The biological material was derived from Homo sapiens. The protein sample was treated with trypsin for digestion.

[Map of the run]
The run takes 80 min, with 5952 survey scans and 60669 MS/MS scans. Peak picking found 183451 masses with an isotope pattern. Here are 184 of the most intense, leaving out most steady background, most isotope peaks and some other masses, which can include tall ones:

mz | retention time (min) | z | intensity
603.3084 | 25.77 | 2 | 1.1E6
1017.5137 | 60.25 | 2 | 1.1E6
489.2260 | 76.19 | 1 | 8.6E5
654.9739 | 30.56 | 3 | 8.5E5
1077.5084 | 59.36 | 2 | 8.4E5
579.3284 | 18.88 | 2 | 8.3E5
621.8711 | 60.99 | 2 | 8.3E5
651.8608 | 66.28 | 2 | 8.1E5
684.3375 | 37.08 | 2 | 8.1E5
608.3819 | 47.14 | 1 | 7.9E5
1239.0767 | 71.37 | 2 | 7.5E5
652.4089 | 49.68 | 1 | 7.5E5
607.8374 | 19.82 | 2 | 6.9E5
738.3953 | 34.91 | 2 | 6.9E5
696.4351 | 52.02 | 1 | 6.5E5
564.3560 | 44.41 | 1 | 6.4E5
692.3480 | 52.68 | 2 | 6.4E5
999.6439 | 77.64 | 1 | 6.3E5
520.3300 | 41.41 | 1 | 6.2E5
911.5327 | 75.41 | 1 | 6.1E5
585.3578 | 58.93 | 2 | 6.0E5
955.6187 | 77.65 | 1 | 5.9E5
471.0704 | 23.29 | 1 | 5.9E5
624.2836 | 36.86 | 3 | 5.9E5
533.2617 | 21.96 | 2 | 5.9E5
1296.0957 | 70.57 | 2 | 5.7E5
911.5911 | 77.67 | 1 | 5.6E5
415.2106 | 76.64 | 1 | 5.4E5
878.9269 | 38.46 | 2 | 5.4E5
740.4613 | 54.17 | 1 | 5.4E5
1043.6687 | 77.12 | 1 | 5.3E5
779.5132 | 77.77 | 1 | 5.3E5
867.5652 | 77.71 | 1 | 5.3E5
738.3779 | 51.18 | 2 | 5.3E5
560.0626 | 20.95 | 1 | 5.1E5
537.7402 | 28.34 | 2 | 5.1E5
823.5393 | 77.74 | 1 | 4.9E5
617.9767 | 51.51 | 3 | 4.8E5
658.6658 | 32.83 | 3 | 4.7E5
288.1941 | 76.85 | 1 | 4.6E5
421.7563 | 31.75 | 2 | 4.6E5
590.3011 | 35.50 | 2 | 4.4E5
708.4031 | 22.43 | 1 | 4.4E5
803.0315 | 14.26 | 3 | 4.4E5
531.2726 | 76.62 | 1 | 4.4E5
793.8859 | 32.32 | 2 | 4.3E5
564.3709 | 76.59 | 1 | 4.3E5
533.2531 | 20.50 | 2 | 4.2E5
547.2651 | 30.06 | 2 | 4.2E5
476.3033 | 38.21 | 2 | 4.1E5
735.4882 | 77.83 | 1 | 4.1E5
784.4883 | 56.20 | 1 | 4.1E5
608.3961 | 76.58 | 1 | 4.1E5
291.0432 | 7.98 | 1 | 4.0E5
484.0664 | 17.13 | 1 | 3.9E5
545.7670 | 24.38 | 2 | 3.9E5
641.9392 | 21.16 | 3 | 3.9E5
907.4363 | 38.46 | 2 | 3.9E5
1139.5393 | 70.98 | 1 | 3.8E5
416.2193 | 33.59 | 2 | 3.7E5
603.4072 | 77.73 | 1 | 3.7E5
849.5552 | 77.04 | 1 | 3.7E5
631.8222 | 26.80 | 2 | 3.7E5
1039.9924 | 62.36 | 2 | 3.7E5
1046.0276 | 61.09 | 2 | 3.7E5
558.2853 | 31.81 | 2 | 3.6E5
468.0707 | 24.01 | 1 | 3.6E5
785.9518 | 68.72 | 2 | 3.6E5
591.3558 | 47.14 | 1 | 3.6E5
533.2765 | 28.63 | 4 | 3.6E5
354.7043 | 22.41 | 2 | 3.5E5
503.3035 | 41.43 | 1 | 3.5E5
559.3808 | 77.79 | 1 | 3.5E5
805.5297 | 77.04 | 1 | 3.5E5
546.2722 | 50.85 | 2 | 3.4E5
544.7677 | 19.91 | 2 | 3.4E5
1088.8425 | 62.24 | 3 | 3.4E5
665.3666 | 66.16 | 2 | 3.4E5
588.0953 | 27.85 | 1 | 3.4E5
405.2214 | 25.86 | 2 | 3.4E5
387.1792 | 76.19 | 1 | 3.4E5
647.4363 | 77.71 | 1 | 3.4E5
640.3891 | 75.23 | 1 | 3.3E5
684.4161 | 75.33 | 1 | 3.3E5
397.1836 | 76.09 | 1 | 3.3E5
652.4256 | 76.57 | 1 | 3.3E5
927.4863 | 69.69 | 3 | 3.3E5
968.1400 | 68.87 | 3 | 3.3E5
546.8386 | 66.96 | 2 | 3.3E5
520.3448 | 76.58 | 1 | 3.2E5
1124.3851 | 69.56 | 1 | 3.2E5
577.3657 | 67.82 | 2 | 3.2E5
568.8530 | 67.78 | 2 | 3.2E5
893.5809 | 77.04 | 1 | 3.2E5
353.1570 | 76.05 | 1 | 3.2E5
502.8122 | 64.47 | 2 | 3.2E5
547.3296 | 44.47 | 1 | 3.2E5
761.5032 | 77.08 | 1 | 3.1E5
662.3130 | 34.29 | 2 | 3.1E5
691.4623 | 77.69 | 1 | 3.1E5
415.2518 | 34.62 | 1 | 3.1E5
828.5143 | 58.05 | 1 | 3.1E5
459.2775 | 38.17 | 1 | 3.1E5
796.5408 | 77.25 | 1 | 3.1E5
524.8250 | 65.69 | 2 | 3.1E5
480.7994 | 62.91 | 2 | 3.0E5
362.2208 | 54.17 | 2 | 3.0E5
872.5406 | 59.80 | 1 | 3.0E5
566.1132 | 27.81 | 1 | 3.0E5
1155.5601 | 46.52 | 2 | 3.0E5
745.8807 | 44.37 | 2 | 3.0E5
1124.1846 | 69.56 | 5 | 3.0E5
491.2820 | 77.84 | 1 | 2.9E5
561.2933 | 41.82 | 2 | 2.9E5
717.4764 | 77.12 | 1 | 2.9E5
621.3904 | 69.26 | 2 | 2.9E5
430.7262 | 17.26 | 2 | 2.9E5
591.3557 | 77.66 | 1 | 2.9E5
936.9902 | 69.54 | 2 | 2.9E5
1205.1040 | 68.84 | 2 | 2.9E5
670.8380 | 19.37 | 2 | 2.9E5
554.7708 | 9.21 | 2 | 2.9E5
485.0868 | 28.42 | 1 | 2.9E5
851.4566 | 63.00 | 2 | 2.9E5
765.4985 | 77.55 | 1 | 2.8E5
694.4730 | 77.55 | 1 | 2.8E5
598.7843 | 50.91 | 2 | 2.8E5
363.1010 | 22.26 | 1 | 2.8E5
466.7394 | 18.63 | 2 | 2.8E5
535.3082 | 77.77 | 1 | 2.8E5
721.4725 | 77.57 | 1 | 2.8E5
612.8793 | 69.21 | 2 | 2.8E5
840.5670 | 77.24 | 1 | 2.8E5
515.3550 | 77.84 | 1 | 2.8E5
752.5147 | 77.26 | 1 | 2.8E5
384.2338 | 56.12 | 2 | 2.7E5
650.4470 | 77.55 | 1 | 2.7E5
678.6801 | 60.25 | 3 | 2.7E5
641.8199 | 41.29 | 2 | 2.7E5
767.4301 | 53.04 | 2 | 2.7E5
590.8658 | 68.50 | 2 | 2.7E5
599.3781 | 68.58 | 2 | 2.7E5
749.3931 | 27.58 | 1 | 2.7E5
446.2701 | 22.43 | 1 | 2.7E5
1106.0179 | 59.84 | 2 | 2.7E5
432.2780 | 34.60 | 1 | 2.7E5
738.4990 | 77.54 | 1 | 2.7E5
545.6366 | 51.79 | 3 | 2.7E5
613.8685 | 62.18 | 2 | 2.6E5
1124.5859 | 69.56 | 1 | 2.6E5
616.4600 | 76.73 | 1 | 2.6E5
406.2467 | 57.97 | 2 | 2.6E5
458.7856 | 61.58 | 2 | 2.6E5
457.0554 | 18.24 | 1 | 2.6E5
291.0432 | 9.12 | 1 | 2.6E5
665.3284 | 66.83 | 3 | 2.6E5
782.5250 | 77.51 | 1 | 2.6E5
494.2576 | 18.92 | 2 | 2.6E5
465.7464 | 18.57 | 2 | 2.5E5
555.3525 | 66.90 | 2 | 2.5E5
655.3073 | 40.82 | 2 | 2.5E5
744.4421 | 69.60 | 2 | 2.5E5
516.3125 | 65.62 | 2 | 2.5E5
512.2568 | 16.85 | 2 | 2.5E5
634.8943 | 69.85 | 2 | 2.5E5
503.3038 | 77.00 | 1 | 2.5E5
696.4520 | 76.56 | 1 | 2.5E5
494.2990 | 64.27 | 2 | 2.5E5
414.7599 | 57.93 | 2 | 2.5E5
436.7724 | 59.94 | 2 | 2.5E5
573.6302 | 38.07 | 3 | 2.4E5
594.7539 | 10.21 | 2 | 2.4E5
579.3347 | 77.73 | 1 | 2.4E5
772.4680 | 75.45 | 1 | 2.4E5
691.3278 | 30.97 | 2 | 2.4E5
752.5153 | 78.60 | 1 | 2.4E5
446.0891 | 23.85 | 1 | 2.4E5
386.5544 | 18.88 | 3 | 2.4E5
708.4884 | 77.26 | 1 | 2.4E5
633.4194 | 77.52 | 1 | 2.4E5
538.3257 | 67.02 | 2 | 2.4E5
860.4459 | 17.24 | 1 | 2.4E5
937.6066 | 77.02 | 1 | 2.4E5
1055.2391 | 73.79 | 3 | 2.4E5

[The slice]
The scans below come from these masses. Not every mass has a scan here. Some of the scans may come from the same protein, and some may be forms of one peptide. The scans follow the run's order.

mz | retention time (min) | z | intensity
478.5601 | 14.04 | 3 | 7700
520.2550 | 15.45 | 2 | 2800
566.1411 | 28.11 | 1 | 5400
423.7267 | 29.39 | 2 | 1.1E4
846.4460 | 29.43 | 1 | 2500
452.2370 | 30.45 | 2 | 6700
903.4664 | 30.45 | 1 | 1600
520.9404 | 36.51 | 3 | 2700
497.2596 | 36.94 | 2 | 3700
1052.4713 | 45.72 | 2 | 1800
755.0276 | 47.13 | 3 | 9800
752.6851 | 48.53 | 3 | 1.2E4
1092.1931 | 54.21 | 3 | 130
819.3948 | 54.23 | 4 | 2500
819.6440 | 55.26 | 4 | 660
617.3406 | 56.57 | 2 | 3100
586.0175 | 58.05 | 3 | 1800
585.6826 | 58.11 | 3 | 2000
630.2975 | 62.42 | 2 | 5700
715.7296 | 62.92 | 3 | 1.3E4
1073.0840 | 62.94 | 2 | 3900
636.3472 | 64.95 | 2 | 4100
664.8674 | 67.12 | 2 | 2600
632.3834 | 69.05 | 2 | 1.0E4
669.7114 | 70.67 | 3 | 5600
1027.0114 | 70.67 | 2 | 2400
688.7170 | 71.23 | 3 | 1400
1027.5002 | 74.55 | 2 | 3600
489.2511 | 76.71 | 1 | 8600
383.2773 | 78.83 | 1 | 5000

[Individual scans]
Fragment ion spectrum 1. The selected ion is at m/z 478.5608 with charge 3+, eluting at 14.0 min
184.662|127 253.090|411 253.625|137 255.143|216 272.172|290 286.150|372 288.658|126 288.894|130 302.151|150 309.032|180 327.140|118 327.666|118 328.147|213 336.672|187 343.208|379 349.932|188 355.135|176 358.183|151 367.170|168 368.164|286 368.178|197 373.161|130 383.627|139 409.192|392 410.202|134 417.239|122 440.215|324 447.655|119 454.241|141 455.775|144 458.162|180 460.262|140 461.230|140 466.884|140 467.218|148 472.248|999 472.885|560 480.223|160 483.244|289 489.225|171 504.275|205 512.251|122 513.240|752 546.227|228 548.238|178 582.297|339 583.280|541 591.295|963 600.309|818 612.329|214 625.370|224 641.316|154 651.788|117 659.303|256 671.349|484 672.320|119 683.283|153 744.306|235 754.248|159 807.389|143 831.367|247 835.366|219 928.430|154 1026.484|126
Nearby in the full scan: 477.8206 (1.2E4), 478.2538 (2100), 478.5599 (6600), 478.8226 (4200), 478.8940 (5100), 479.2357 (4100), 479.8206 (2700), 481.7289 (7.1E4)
Rank 1: DHRPPC(+57.02)AQEAPR
Probability: 99%
Fragment ions: {"253.090": "b2", "253.625": "b4(2+)", "255.143": "y2-NH3", "272.172": "y2", "302.151": "b5(2+)", "327.666": "y6-NH3(2+)", "343.208": "y3", "373.161": "b6-H2O(2+)", "409.192": "b3", "440.215": "y11(3+)", "454.241": "y4-H2O", "472.248": "y4", "472.885": "p-NH3(3+)", "489.225": "b4-NH3", "513.240": "y9(2+)", "582.297": "y5-H2O", "583.280": "y5-NH3", "591.295": "y10(2+)", "600.309": "y5", "671.349": "y6", "683.283": "int(PPC(+57.02)AQE)", "831.367": "y7", "928.430": "y8"}

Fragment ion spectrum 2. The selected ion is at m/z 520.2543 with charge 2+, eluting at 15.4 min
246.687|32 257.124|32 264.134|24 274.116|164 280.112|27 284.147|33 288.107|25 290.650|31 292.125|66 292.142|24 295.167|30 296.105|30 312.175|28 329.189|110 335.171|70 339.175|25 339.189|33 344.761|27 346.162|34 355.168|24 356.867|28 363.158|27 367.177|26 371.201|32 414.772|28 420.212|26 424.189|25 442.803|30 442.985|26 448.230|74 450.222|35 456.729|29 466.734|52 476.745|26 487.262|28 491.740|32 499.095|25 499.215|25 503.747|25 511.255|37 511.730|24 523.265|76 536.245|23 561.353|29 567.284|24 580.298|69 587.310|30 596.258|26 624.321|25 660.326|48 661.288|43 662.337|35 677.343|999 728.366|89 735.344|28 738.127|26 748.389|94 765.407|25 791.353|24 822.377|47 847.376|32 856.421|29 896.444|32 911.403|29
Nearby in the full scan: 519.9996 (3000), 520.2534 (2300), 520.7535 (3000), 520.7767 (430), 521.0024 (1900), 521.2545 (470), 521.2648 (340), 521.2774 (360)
Rank 1: GSFAPGH(+57.02)GPR
Probability: 75%
Fragment ions: {"264.134": "a3", "274.116": "b3-H2O", "290.650": "y5(2+)", "292.125": "b3", "329.189": "y3", "335.171": "a4", "339.175": "y6(2+)", "363.158": "b4", "424.189": "b9-H2O(2+)", "448.230": "y8(2+)", "491.740": "y9(2+)", "511.255": "p-H2O(2+)", "511.730": "p-NH3(2+)", "523.265": "y4", "580.298": "y5", "660.326": "y6-NH3", "677.343": "y6", "748.389": "y7", "847.376": "b9-H2O"}

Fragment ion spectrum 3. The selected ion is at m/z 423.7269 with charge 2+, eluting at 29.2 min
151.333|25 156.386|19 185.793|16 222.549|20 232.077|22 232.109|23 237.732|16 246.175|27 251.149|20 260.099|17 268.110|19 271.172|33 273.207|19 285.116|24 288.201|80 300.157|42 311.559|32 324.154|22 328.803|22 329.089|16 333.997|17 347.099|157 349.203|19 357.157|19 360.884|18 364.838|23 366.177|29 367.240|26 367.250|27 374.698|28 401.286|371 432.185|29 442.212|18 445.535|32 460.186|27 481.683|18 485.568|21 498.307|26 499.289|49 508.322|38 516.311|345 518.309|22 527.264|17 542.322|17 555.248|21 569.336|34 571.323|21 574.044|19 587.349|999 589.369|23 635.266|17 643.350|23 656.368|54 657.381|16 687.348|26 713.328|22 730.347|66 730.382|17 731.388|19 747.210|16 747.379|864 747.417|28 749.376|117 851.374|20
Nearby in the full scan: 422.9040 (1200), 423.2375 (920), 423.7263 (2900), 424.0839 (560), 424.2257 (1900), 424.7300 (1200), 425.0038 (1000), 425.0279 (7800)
Rank 1: VC(+57.02)ADLIR
Probability: 99%
Fragment ions: {"232.109": "a2", "288.201": "y2", "300.157": "int(ADL)", "347.099": "int(C(+57.02)AD)", "401.286": "y3", "460.186": "int(C(+57.02)ADL)", "498.307": "y4-H2O", "499.289": "y4-NH3", "516.311": "y4", "569.336": "y5-H2O", "587.349": "y5", "730.347": "y6-NH3", "747.379": "y6"}

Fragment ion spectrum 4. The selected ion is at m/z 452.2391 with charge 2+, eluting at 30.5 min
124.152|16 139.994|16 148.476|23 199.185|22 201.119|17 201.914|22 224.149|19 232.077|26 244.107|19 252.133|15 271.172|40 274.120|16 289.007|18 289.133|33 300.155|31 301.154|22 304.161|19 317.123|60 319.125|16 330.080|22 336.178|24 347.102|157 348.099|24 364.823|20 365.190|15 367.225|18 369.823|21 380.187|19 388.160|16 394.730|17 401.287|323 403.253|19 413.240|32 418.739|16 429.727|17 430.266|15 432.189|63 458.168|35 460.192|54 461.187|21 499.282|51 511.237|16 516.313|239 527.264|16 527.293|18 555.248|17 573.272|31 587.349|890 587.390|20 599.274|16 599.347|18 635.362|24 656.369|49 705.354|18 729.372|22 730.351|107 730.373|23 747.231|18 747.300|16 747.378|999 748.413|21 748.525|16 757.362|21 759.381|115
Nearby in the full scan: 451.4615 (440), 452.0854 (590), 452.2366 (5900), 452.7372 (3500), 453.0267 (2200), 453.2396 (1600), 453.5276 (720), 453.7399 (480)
Relative to scan 3, the neutral mass is about 57.02 Da heavier. Shared peaks include that scan's y3, y4, y5 and y6.
Rank 1: (+57.02)-VC(+57.02)ADLIR
Probability: 85%
Fragment ions: {"271.172": "y2-NH3", "289.133": "a2", "300.155": "int(ADL)", "317.123": "b2", "347.102": "int(C(+57.02)AD)", "365.190": "y6-H2O(2+)", "388.160": "b3", "401.287": "y3", "413.240": "int(ADLI)", "499.282": "y4-NH3", "516.313": "y4", "587.349": "y5", "729.372": "b6", "730.351": "y6-NH3", "747.378": "y6"}

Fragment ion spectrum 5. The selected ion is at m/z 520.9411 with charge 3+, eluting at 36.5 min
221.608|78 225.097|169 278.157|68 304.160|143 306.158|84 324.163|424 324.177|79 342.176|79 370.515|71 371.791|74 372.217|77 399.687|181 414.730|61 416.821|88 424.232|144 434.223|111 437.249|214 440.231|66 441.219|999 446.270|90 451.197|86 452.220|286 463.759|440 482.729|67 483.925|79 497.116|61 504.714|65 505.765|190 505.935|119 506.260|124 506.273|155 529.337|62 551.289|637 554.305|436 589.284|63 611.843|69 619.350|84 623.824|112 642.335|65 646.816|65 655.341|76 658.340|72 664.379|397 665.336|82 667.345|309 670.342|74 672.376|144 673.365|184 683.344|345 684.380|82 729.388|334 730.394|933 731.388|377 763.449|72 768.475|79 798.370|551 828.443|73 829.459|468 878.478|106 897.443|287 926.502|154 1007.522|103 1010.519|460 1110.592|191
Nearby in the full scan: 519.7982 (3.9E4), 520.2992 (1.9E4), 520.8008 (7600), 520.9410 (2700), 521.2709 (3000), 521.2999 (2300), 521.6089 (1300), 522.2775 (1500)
Rank 1: (+57.02)-GISHVIVDEIHER
Probability: 65%
Fragment ions: {"225.097": "int(SH)", "304.160": "y2", "306.158": "int(SHV-H2O)", "324.163": "int(SHV)", "342.176": "y5(2+)", "399.687": "y6(2+)", "424.232": "a4", "434.223": "b4-H2O", "437.249": "int(ISHV)", "441.219": "y3", "452.220": "b4", "505.765": "y8(2+)", "551.289": "b5", "554.305": "y4", "623.824": "y10(2+)", "658.340": "y11-H2O(2+)", "664.379": "b6", "665.336": "y5-H2O", "667.345": "y11(2+)", "683.344": "y5", "763.449": "b7", "798.370": "y6", "878.478": "b8", "897.443": "y7", "1007.522": "b9", "1010.519": "y8"}

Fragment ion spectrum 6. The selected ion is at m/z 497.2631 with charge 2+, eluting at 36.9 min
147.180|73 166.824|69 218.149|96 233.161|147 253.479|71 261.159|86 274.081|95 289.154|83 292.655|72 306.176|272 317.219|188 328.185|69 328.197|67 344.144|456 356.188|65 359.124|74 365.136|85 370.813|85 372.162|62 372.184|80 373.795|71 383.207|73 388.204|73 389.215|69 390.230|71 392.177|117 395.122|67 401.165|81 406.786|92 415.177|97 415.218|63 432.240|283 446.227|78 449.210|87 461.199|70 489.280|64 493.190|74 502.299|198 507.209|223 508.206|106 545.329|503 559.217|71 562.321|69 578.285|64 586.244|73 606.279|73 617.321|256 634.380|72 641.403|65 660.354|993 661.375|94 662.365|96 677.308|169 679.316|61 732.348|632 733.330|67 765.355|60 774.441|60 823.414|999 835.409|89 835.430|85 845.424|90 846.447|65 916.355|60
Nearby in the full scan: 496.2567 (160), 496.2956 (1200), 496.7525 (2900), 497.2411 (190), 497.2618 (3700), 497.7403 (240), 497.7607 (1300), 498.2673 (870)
Rank 1: not identified

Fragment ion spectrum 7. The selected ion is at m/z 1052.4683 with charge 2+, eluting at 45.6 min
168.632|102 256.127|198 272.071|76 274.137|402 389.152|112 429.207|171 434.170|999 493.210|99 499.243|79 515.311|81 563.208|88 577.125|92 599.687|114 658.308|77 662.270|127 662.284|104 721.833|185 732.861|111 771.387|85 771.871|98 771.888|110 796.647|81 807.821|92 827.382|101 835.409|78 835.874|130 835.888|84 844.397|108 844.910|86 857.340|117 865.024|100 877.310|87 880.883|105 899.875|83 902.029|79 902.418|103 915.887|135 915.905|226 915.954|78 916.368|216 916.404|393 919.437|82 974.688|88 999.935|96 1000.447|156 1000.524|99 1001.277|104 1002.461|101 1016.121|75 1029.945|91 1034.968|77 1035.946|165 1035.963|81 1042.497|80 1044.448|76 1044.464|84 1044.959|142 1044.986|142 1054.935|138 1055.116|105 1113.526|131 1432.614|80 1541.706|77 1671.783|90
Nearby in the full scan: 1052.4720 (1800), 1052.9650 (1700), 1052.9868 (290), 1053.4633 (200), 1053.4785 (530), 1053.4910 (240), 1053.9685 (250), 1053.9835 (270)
Rank 1: HPH(+57.02)DIIDDINSGAVEC(+57.02)PAS
Probability: 10%
Also possible: H(+57.02)PHDIIDDINSGAVEC(+57.02)PAS (10%); (+57.02)-HPHDIIDDINSGAVEC(+57.02)PAS (10%)
Positional isomers that this scan does not fully resolve.
Fragment ions for the leading candidate: {"256.127": "y3-H2O", "274.137": "y3", "429.207": "b3", "434.170": "y4", "563.208": "y5", "662.284": "y6", "721.833": "b13(2+)", "827.382": "b15-NH3(2+)", "835.888": "b15(2+)", "915.905": "b16(2+)", "916.404": "b16(2+) M+1", "999.935": "b18(2+)", "1000.447": "b8", "1113.526": "b9", "1541.706": "b14"}

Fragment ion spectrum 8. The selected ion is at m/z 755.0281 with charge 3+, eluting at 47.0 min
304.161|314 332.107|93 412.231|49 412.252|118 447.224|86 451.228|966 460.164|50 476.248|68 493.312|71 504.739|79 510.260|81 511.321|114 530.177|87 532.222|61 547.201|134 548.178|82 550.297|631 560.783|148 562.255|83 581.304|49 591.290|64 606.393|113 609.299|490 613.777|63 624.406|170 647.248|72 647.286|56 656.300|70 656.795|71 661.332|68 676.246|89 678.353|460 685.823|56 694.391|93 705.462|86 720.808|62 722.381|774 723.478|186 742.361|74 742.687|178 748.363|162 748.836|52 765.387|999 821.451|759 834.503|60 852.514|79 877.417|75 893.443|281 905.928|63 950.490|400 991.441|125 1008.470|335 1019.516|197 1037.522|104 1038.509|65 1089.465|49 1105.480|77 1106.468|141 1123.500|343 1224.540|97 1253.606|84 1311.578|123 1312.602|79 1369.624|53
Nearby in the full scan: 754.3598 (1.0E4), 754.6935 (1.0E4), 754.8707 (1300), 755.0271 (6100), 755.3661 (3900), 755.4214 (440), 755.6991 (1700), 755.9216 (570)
Rank 1: GNFDWSLTFGWETLPPHEK at M+2
Probability: 35%
Also possible: GRPHTWAVDSHSRIC(+57.02)TTQGP (10%)
Different peptides fit this precursor.
Fragment ions for the leading candidate: {"304.161": "y5(2+)", "510.260": "y4", "748.363": "p-H2O(3+)", "821.451": "y7", "905.928": "y15-NH3(2+)", "950.490": "y8", "1311.578": "b11"}

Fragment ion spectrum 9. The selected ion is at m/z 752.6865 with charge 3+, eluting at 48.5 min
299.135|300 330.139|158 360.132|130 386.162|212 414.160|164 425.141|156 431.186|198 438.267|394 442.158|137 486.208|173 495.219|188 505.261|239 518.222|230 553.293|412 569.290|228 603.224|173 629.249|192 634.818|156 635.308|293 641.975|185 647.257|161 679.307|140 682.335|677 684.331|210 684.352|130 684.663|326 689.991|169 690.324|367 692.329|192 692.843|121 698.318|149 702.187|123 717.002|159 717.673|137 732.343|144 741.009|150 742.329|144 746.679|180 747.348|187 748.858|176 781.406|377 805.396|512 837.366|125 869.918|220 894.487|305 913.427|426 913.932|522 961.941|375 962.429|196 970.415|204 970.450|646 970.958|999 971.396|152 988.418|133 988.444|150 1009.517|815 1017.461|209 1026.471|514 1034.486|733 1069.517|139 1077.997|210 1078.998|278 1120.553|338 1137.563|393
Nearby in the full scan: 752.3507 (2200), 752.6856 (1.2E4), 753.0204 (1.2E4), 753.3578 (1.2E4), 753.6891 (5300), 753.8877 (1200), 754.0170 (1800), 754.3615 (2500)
Rank 1: TSQNSELNNMQDLVEDYKK
Probability: 99%
Fragment ions: {"299.135": "b3-H2O", "330.139": "int(SQN)", "360.132": "int(NNM)", "414.160": "b4-NH3", "431.186": "b4", "438.267": "y3", "505.261": "y8(2+)", "518.222": "b5", "553.293": "y4", "569.290": "y9(2+)", "629.249": "b6-H2O", "634.818": "y10(2+)", "647.257": "b6", "682.335": "y5", "689.991": "y17(3+)", "690.324": "y17(3+) M+1", "742.329": "b7-H2O", "746.679": "p-H2O(3+)", "748.858": "y12(2+)", "781.406": "y6", "805.396": "y13(2+)", "869.918": "y14(2+)", "894.487": "y7", "913.427": "y15(2+)", "913.932": "y15(2+) M+1", "961.941": "y16-NH3(2+)", "970.415": "b9-H2O", "970.450": "y16(2+)", "970.958": "y16(2+) M+1", "971.396": "b9-NH3", "988.444": "b9", "1009.517": "y8", "1034.486": "y17(2+)", "1077.997": "y18(2+)", "1120.553": "y9-NH3", "1137.563": "y9"}

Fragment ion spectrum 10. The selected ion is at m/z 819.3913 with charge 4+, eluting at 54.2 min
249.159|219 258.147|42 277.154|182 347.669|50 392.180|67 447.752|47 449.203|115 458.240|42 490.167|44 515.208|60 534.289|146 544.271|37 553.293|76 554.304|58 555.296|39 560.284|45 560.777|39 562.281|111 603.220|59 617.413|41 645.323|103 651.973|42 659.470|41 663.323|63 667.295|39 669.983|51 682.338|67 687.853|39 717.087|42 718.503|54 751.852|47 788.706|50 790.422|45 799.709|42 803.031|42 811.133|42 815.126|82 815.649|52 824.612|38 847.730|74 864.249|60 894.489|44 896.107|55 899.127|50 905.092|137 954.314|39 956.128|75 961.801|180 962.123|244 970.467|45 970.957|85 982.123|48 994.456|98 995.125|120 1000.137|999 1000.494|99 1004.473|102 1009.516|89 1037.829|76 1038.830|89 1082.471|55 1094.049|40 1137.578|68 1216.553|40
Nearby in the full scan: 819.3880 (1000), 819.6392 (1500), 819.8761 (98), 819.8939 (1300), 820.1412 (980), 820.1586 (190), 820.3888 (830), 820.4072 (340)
Against scan 9, this peptide measures about 1018.50 Da heavier. Shared peaks include that scan's y4, y5, y7, y8, y9 and y16(2+).
Rank 1: YLDGLTAERTSQNSELNNMQDLVEDYKK
Probability: 99%
Fragment ions: {"249.159": "a2", "277.154": "b2", "392.180": "b3", "447.752": "y7(2+)", "449.203": "b4", "534.289": "a5", "544.271": "b5-H2O", "553.293": "y4", "560.284": "y9-H2O(2+)", "560.777": "b10(2+)", "562.281": "b5", "645.323": "b6-H2O", "663.323": "b6", "682.338": "y5", "815.126": "p-NH3(4+)", "847.730": "y21(3+)", "894.489": "y7", "905.092": "y23(3+)", "961.801": "y25(3+)", "970.467": "y16(2+)", "1000.137": "y26(3+)", "1009.516": "y8", "1037.829": "y27(3+)", "1137.578": "y9"}

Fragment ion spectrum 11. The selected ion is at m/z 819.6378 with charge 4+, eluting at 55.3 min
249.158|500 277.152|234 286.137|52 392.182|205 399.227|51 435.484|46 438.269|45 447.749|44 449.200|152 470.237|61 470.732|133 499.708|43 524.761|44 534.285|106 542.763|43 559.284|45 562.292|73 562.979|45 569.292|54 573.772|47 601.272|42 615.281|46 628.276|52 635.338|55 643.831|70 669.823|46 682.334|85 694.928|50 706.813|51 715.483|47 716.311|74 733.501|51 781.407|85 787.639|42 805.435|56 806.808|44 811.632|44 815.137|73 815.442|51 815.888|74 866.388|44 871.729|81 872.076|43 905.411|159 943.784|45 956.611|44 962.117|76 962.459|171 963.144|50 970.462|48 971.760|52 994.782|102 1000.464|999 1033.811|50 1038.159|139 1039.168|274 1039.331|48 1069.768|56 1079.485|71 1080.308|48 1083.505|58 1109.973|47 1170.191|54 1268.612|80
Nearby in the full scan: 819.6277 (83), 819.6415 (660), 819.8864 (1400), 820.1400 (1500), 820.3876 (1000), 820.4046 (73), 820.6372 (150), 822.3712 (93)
Rank 1: YLDGLTAERTSQ(+0.98)NSELNNMQDLVEDYKK
Probability: 20%
Also possible: YLDGLTAERTSQNSELNNMQDLVEDYKK at M+1 (20%); YLDGLTAERTSQN(+0.98)SELNNMQDLVEDYKK (15%); YLDGLTAERTSQNSELNN(+0.98)MQDLVEDYKK (15%)
Fragment ions for the leading candidate: {"249.158": "a2", "277.152": "b2", "286.137": "int(LDG)", "392.182": "b3", "438.269": "y3", "447.749": "y7(2+)", "449.200": "b4", "562.292": "b5", "569.292": "y9(2+)", "682.334": "y5", "781.407": "y6", "815.137": "p-H2O(4+)", "871.729": "y22(3+)", "905.411": "y23(3+)", "962.117": "y25(3+)", "962.459": "y25(3+) M+1", "970.462": "y16(2+)", "1000.464": "y26(3+)", "1038.159": "y27(3+)", "1268.612": "y10"}

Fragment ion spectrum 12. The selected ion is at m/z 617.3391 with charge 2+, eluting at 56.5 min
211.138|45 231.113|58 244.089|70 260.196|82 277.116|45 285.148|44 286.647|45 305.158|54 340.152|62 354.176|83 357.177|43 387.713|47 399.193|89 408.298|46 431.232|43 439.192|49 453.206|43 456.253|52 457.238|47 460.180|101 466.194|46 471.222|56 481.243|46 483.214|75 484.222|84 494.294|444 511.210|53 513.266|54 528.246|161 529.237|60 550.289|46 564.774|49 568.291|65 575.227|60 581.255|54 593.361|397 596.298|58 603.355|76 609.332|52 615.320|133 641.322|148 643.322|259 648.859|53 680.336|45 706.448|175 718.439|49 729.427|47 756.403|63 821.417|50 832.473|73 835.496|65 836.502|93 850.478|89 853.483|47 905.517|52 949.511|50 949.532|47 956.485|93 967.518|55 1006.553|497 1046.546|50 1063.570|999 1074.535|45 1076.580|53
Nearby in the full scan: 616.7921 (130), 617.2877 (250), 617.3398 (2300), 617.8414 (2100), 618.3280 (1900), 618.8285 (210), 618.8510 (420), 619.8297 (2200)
Rank 1: (+57.02)-LGGNEIVSFLK
Probability: 85%
Fragment ions: {"260.196": "y2", "357.177": "int(NEI)", "399.193": "b4", "494.294": "y4", "511.210": "b5-NH3", "528.246": "b5", "593.361": "y5", "641.322": "b6", "706.448": "y6", "835.496": "y7", "949.532": "y8", "956.485": "b9-H2O", "1006.553": "y9", "1046.546": "y10-NH3", "1063.570": "y10"}

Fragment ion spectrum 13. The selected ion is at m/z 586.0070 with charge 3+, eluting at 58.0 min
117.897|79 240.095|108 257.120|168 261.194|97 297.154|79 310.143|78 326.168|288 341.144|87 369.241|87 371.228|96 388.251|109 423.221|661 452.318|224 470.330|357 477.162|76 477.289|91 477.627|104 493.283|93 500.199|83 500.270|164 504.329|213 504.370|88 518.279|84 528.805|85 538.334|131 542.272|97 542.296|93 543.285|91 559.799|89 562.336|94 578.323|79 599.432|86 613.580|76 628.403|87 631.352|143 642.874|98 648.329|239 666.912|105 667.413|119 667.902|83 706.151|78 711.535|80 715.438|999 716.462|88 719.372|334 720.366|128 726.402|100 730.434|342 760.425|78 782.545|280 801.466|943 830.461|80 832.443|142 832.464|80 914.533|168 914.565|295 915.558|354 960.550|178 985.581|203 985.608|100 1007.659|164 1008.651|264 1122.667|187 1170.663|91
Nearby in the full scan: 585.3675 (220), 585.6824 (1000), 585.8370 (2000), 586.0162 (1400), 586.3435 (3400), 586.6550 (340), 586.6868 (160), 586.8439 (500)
Rank 1: DPLPPLDPQAIKPILK at M+1
Probability: 55%
Fragment ions: {"297.154": "int(PQA)", "326.168": "b3", "341.144": "int(DPQ)", "423.221": "b4", "452.318": "y4-H2O", "470.330": "y4", "504.329": "y9(2+)", "538.334": "int(PQAIK)", "648.329": "int(PPLDPQ)", "666.912": "y12(2+)", "667.413": "y12(2+) M+1", "715.438": "y13(2+)", "782.545": "y7", "1007.659": "y9"}

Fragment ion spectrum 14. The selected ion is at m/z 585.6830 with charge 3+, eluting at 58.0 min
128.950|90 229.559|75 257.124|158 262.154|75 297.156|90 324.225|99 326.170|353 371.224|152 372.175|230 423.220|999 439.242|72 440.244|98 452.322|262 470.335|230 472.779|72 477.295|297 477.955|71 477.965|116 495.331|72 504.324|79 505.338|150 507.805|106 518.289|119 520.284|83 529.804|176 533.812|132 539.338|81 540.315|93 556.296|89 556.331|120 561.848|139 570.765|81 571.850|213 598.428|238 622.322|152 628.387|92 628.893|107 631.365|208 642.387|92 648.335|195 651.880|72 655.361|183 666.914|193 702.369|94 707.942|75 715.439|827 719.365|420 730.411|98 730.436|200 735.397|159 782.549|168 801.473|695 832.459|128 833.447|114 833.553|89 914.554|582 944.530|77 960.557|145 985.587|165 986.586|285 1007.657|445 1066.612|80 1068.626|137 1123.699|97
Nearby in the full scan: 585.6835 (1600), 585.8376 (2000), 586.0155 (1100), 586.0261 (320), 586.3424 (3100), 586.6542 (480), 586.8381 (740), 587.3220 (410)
Rank 1: DPLPPLDPQAIKPILK
Probability: 99%
Fragment ions: {"297.156": "int(PQA)", "324.225": "int(PIL)", "326.170": "b3", "423.220": "b4", "452.322": "y4-H2O", "470.335": "y4", "477.295": "y13(3+)", "561.848": "y10(2+)", "598.428": "y5", "622.322": "int(PLDPQA)", "648.335": "int(PPLDPQ)", "666.914": "y12(2+)", "715.439": "y13(2+)", "782.549": "y7", "1007.657": "y9"}
Likely co-fragmented peptide: NAAIAVLEELK [z=2] - b3 257.124, b6 540.315, y5 631.365, y6 730.436, y7 801.473, y8 914.554, y9 985.587

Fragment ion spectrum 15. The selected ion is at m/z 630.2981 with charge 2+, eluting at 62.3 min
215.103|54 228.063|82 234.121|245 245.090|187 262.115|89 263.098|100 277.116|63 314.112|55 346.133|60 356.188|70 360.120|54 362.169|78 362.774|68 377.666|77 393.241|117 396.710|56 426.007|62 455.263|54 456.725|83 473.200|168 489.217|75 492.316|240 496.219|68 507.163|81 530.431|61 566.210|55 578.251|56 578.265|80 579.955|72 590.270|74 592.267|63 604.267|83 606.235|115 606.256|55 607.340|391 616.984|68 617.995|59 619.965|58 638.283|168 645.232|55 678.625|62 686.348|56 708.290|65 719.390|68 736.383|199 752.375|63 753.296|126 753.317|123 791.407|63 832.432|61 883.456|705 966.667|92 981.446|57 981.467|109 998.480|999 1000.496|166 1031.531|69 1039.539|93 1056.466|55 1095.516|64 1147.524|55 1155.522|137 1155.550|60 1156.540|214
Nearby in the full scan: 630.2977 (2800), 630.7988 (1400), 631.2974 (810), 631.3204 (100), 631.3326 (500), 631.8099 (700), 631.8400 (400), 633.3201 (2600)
Rank 1: NFDFEDVFVK
Probability: 99%
Fragment ions: {"215.103": "int(DV)", "234.121": "a2", "245.090": "b2-NH3", "262.115": "b2", "277.116": "int(FE)", "360.120": "b3-NH3", "362.169": "int(DVF)", "492.316": "y4", "607.340": "y5", "736.383": "y6", "883.456": "y7", "981.446": "y8-NH3", "998.480": "y8"}

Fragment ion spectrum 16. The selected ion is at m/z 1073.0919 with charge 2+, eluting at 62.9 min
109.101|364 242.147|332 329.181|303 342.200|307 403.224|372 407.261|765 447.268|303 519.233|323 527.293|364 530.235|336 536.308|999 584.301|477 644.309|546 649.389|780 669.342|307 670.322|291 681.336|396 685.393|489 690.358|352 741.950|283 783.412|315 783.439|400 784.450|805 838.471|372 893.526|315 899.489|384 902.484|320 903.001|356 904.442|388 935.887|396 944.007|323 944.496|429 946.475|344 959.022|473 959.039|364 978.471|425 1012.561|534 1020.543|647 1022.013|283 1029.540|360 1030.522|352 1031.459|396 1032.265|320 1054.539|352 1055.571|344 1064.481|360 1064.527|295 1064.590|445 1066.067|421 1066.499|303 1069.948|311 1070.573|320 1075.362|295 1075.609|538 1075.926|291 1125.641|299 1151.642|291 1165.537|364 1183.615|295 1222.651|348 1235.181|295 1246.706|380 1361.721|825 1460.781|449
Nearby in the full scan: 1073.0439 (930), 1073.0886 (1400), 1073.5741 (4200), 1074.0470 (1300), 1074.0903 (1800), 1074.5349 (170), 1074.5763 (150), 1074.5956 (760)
Rank 1: VELQSKVDLLNQEIEFLK
Probability: 99%
Fragment ions: {"329.181": "int(LQS)", "342.200": "b3", "407.261": "y3", "536.308": "y4", "649.389": "y5", "685.393": "b6", "784.450": "b7", "838.471": "y14(2+)", "899.489": "b8", "902.484": "y15(2+)", "959.039": "y16(2+)", "1012.561": "b9", "1020.543": "y8", "1064.590": "p-NH3(2+)", "1125.641": "b10", "1222.651": "b11-NH3", "1246.706": "y10", "1361.721": "y11", "1460.781": "y12"}

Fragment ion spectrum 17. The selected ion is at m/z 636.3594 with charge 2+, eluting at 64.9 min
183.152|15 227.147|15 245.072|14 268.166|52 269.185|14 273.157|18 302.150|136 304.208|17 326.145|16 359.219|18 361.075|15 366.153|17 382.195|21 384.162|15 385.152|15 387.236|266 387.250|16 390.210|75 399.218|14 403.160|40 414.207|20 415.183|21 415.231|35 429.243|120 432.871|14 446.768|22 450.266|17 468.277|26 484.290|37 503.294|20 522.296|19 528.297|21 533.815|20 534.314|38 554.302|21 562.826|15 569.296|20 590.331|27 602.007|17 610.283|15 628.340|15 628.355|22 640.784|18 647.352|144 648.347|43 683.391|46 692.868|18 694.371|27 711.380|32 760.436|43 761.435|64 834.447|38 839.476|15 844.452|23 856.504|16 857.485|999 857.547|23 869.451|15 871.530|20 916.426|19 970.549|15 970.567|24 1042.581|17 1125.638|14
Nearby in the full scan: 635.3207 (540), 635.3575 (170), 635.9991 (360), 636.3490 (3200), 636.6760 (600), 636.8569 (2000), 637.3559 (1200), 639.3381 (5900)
Rank 1: FGPIPLGSLGWK
Probability: 99%
Fragment ions: {"268.166": "int(GPI)", "302.150": "b3", "387.236": "a4", "390.210": "y3", "415.231": "b4", "429.243": "y8(2+)", "468.277": "int(PLGSL)", "503.294": "y4", "534.314": "y10(2+)", "562.826": "y11(2+)", "590.331": "y5", "647.352": "y6", "760.436": "y7", "839.476": "y8-H2O", "857.485": "y8", "970.567": "y9"}

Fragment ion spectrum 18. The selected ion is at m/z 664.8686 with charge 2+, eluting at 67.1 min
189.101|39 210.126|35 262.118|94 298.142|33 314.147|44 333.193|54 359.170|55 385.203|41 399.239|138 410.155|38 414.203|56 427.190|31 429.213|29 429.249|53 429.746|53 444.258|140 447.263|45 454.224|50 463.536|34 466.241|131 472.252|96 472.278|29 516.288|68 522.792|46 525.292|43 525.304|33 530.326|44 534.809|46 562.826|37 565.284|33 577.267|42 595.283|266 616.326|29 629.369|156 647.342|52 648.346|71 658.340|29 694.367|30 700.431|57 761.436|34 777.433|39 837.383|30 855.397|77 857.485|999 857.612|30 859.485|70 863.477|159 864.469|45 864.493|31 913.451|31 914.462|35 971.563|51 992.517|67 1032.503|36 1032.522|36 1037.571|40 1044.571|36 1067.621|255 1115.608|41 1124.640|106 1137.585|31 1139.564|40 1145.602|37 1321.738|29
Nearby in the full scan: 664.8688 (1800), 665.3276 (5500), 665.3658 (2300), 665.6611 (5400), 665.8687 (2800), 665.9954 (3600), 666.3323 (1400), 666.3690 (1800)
Against scan 17, this peptide measures about 57.02 Da heavier. Recurring here: scan 17's y6, y8, y8(2+) and y11(2+). Shifted by that mass: scan 17's b3 to 359.170, b4 to 472.252.
Rank 1: (+57.02)-FGPIPLGSLGWK
Probability: 90%
Fragment ions: {"262.118": "b2", "333.193": "y2", "359.170": "b3", "429.249": "y8(2+)", "444.258": "a4", "472.252": "b4", "525.304": "y10-H2O(2+)", "562.826": "y11(2+)", "647.342": "y6", "857.485": "y8", "1067.621": "y10", "1124.640": "y11"}

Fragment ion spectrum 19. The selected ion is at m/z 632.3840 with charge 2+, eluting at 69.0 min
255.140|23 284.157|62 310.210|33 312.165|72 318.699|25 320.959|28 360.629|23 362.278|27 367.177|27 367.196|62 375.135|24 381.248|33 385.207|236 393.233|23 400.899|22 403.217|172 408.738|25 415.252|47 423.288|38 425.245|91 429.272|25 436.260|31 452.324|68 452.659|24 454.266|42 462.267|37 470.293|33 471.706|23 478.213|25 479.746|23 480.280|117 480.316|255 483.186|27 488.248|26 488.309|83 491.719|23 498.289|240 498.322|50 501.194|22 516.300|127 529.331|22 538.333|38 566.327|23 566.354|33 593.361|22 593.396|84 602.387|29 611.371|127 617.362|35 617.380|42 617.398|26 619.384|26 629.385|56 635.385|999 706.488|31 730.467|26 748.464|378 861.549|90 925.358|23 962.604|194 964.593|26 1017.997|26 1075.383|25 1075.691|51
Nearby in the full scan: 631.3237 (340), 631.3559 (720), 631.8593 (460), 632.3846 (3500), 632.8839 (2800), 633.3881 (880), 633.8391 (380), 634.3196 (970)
Rank 1: GIPAPAKLGGARR
Probability: 85%
Fragment ions: {"436.260": "b5", "516.300": "y5", "617.380": "b7-H2O", "629.385": "y6", "635.385": "b7", "730.467": "b8-H2O", "748.464": "b8"}

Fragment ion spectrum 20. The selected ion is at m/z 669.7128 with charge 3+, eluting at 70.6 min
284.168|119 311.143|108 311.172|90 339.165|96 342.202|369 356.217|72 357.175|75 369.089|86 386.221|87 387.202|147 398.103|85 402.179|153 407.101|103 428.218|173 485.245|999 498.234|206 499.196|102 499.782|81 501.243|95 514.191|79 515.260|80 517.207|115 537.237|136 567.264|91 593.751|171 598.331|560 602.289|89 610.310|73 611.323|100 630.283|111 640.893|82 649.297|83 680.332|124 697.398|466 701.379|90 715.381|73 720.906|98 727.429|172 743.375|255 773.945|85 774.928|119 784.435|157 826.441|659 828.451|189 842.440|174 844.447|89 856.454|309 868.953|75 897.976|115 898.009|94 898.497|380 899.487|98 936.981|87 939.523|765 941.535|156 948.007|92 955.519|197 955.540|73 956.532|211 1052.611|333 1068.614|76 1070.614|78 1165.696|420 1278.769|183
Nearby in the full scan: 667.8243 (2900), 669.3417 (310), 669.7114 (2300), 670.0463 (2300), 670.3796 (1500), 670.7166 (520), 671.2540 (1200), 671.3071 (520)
Rank 1: LVEVQC(+57.02)LLLLEVLGGSHK
Probability: 99%
Fragment ions: {"284.168": "y2", "339.165": "int(EVQ-H2O)", "342.202": "b3", "356.217": "int(LLE)", "357.175": "int(EVQ)", "402.179": "int(QC(+57.02)L)", "428.218": "y4", "485.245": "y5", "517.207": "int(EVQC(+57.02))", "598.331": "y6", "697.398": "y7", "774.928": "y14-H2O(2+)", "826.441": "y8", "842.440": "b7", "939.523": "y9", "955.519": "b8", "1052.611": "y10", "1068.614": "b9", "1165.696": "y11", "1278.769": "y12"}

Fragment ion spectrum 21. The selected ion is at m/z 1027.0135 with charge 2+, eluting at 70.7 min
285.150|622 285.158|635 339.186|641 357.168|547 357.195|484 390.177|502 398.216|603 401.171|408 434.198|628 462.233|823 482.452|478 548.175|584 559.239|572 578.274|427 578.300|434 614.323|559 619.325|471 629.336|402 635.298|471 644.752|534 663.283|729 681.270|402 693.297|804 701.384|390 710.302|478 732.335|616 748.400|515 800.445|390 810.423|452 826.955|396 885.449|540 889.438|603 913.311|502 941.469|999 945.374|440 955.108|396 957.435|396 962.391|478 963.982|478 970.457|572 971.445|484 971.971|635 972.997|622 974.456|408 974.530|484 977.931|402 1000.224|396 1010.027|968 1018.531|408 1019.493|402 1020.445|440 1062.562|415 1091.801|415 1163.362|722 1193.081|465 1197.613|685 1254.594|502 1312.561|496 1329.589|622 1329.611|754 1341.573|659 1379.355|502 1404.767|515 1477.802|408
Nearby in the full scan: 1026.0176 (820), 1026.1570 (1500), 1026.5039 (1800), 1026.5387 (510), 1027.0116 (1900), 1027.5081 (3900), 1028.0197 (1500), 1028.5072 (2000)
Rank 1: NGLLASGIGVISFMQSDMGR
Probability: 60%
Also possible: THTVGSVGEGQAGAVREPGSR at M+1 (10%)
Different peptides fit this precursor.
Fragment ions for the leading candidate: {"285.158": "b3", "693.297": "y6", "941.469": "y18(2+)"}

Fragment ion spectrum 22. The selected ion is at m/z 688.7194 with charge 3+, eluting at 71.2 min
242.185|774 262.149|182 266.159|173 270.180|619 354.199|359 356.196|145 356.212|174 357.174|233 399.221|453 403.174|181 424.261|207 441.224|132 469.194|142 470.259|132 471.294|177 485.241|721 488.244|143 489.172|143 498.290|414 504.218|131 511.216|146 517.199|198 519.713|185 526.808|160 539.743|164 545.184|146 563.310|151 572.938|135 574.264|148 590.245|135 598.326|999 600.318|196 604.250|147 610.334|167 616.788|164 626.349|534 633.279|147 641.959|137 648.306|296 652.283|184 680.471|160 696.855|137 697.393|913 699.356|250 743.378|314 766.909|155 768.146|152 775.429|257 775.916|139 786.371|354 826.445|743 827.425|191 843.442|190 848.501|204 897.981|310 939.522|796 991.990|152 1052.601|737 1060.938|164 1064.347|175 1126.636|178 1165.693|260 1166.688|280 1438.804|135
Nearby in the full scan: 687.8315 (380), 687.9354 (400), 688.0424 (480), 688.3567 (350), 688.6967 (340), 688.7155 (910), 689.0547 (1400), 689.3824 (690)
Against scan 20, this peptide measures about 57.02 Da heavier. Shared peaks include that scan's y5, y6, y7, y8, y9, y10 and y11. Shifted by that mass: that scan's b3 to 399.221.
Rank 1: (+57.02)-LVEVQC(+57.02)LLLLEVLGGSHK
Probability: 75%
Fragment ions: {"242.185": "a2", "266.159": "y2-H2O", "270.180": "b2", "357.174": "int(EVQ)", "399.221": "b3", "470.259": "y9(2+)", "485.241": "y5", "498.290": "b4", "526.808": "y10(2+)", "598.326": "y6", "626.349": "b5", "697.393": "y7", "775.429": "y14-NH3(2+)", "786.371": "b6", "826.445": "y8", "897.981": "y16(2+)", "939.522": "y9", "1052.601": "y10", "1165.693": "y11", "1166.688": "y11 M+1", "1438.804": "y13"}

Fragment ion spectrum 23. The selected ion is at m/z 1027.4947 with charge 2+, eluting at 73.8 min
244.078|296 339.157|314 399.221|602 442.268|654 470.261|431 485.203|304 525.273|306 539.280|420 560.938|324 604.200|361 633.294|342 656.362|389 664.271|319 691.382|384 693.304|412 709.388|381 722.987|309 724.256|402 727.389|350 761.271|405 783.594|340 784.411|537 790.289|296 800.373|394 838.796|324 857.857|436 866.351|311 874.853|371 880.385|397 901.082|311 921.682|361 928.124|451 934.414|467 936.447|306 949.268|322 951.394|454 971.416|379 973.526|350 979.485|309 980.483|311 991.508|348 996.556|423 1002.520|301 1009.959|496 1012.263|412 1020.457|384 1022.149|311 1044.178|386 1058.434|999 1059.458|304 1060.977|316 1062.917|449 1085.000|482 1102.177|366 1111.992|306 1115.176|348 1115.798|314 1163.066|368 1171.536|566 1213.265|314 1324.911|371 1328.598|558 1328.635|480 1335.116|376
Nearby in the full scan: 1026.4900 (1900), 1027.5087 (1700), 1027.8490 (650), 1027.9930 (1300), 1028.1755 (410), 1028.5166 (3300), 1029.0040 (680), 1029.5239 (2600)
Rank 1: N(+0.98)GLLASGIGVISFMQSDMGR
Probability: 60%
Fragment ions: {"399.221": "b4", "470.261": "b5", "539.280": "b6-H2O", "693.304": "y6", "709.388": "b8-H2O", "727.389": "b8", "784.411": "b9", "971.416": "y8", "996.556": "b11", "1058.434": "y9", "1171.536": "y10"}

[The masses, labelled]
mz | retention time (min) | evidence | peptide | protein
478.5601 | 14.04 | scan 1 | DHRPPC(+57.02)AQEAPR | SQSTM1
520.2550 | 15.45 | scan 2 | GSFAPGH(+57.02)GPR (uncertain) | TMEM160, if the peptide is right
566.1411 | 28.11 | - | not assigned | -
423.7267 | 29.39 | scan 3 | VC(+57.02)ADLIR | RPS20
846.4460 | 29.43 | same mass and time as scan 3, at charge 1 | VC(+57.02)ADLIR | RPS20
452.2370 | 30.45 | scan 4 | (+57.02)-VC(+57.02)ADLIR | RPS20
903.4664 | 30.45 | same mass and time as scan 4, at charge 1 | (+57.02)-VC(+57.02)ADLIR | RPS20
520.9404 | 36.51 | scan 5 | (+57.02)-GISHVIVDEIHER (uncertain) | DHX9, if the peptide is right
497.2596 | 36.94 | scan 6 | not assigned | -
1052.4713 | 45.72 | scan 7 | HPH(+57.02)DIIDDINSGAVEC(+57.02)PAS (only a guess) | RPL12, if the peptide is right
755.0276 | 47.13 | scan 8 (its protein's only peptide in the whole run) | GNFDWSLTFGWETLPPHEK at M+2 (only a guess) | GALNT6, if the peptide is right (rests on one peptide)
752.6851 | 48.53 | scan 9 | TSQNSELNNMQDLVEDYKK | KRT2 (or a close relative), a contaminant
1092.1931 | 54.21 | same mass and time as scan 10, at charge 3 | YLDGLTAERTSQNSELNNMQDLVEDYKK | KRT2 (or a close relative), a contaminant
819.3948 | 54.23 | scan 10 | YLDGLTAERTSQNSELNNMQDLVEDYKK | KRT2 (or a close relative), a contaminant
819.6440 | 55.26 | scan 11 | YLDGLTAERTSQ(+0.98)NSELNNMQDLVEDYKK (only a guess) | KRT2 (or a close relative), a contaminant, if the peptide is right
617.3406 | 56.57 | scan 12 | (+57.02)-LGGNEIVSFLK | DPM1
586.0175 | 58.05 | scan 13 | DPLPPLDPQAIKPILK at M+1 (uncertain) | GCN1, if the peptide is right
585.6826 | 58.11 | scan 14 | DPLPPLDPQAIKPILK | GCN1
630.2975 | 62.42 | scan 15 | NFDFEDVFVK | NDUFA9
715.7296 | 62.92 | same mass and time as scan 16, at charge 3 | VELQSKVDLLNQEIEFLK | KRT2 (or a close relative), a contaminant
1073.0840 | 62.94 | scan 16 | VELQSKVDLLNQEIEFLK | KRT2 (or a close relative), a contaminant
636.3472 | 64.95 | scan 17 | FGPIPLGSLGWK | NDUFA9
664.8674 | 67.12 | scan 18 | (+57.02)-FGPIPLGSLGWK | NDUFA9
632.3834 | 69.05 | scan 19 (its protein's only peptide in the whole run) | GIPAPAKLGGARR | SORCS3 (rests on one peptide)
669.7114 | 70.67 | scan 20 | LVEVQC(+57.02)LLLLEVLGGSHK | GCN1
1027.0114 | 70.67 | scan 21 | NGLLASGIGVISFMQSDMGR (uncertain) | TMEM160, if the peptide is right
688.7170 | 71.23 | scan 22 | (+57.02)-LVEVQC(+57.02)LLLLEVLGGSHK (uncertain) | GCN1, if the peptide is right
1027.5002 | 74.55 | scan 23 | N(+0.98)GLLASGIGVISFMQSDMGR (uncertain) | TMEM160, if the peptide is right
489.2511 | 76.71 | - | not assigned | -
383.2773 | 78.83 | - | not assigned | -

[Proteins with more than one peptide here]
- Scans 9, 10 and 16: 3 peptides of Keratin, type II cytoskeletal 2 epidermal (KRT2, P35908), a common contaminant. These scans cover residues 239-266 and 297-314 of its 639 residues. Scan 11 may belong here too.
- Scans 14 and 20: 2 peptides of Stalled ribosome sensor GCN1 (GCN1, Q92616). These scans cover residues 142-159 and 2580-2595 of its 2671 residues. Scans 13 and 22 may belong here too.
- Scans 15, 17 and 18: 2 peptides of NADH dehydrogenase [ubiquinone] 1 alpha subcomplex subunit 9, mitochondrial (NDUFA9, Q16795). These scans cover residues 138-147 and 223-234 of its 377 residues.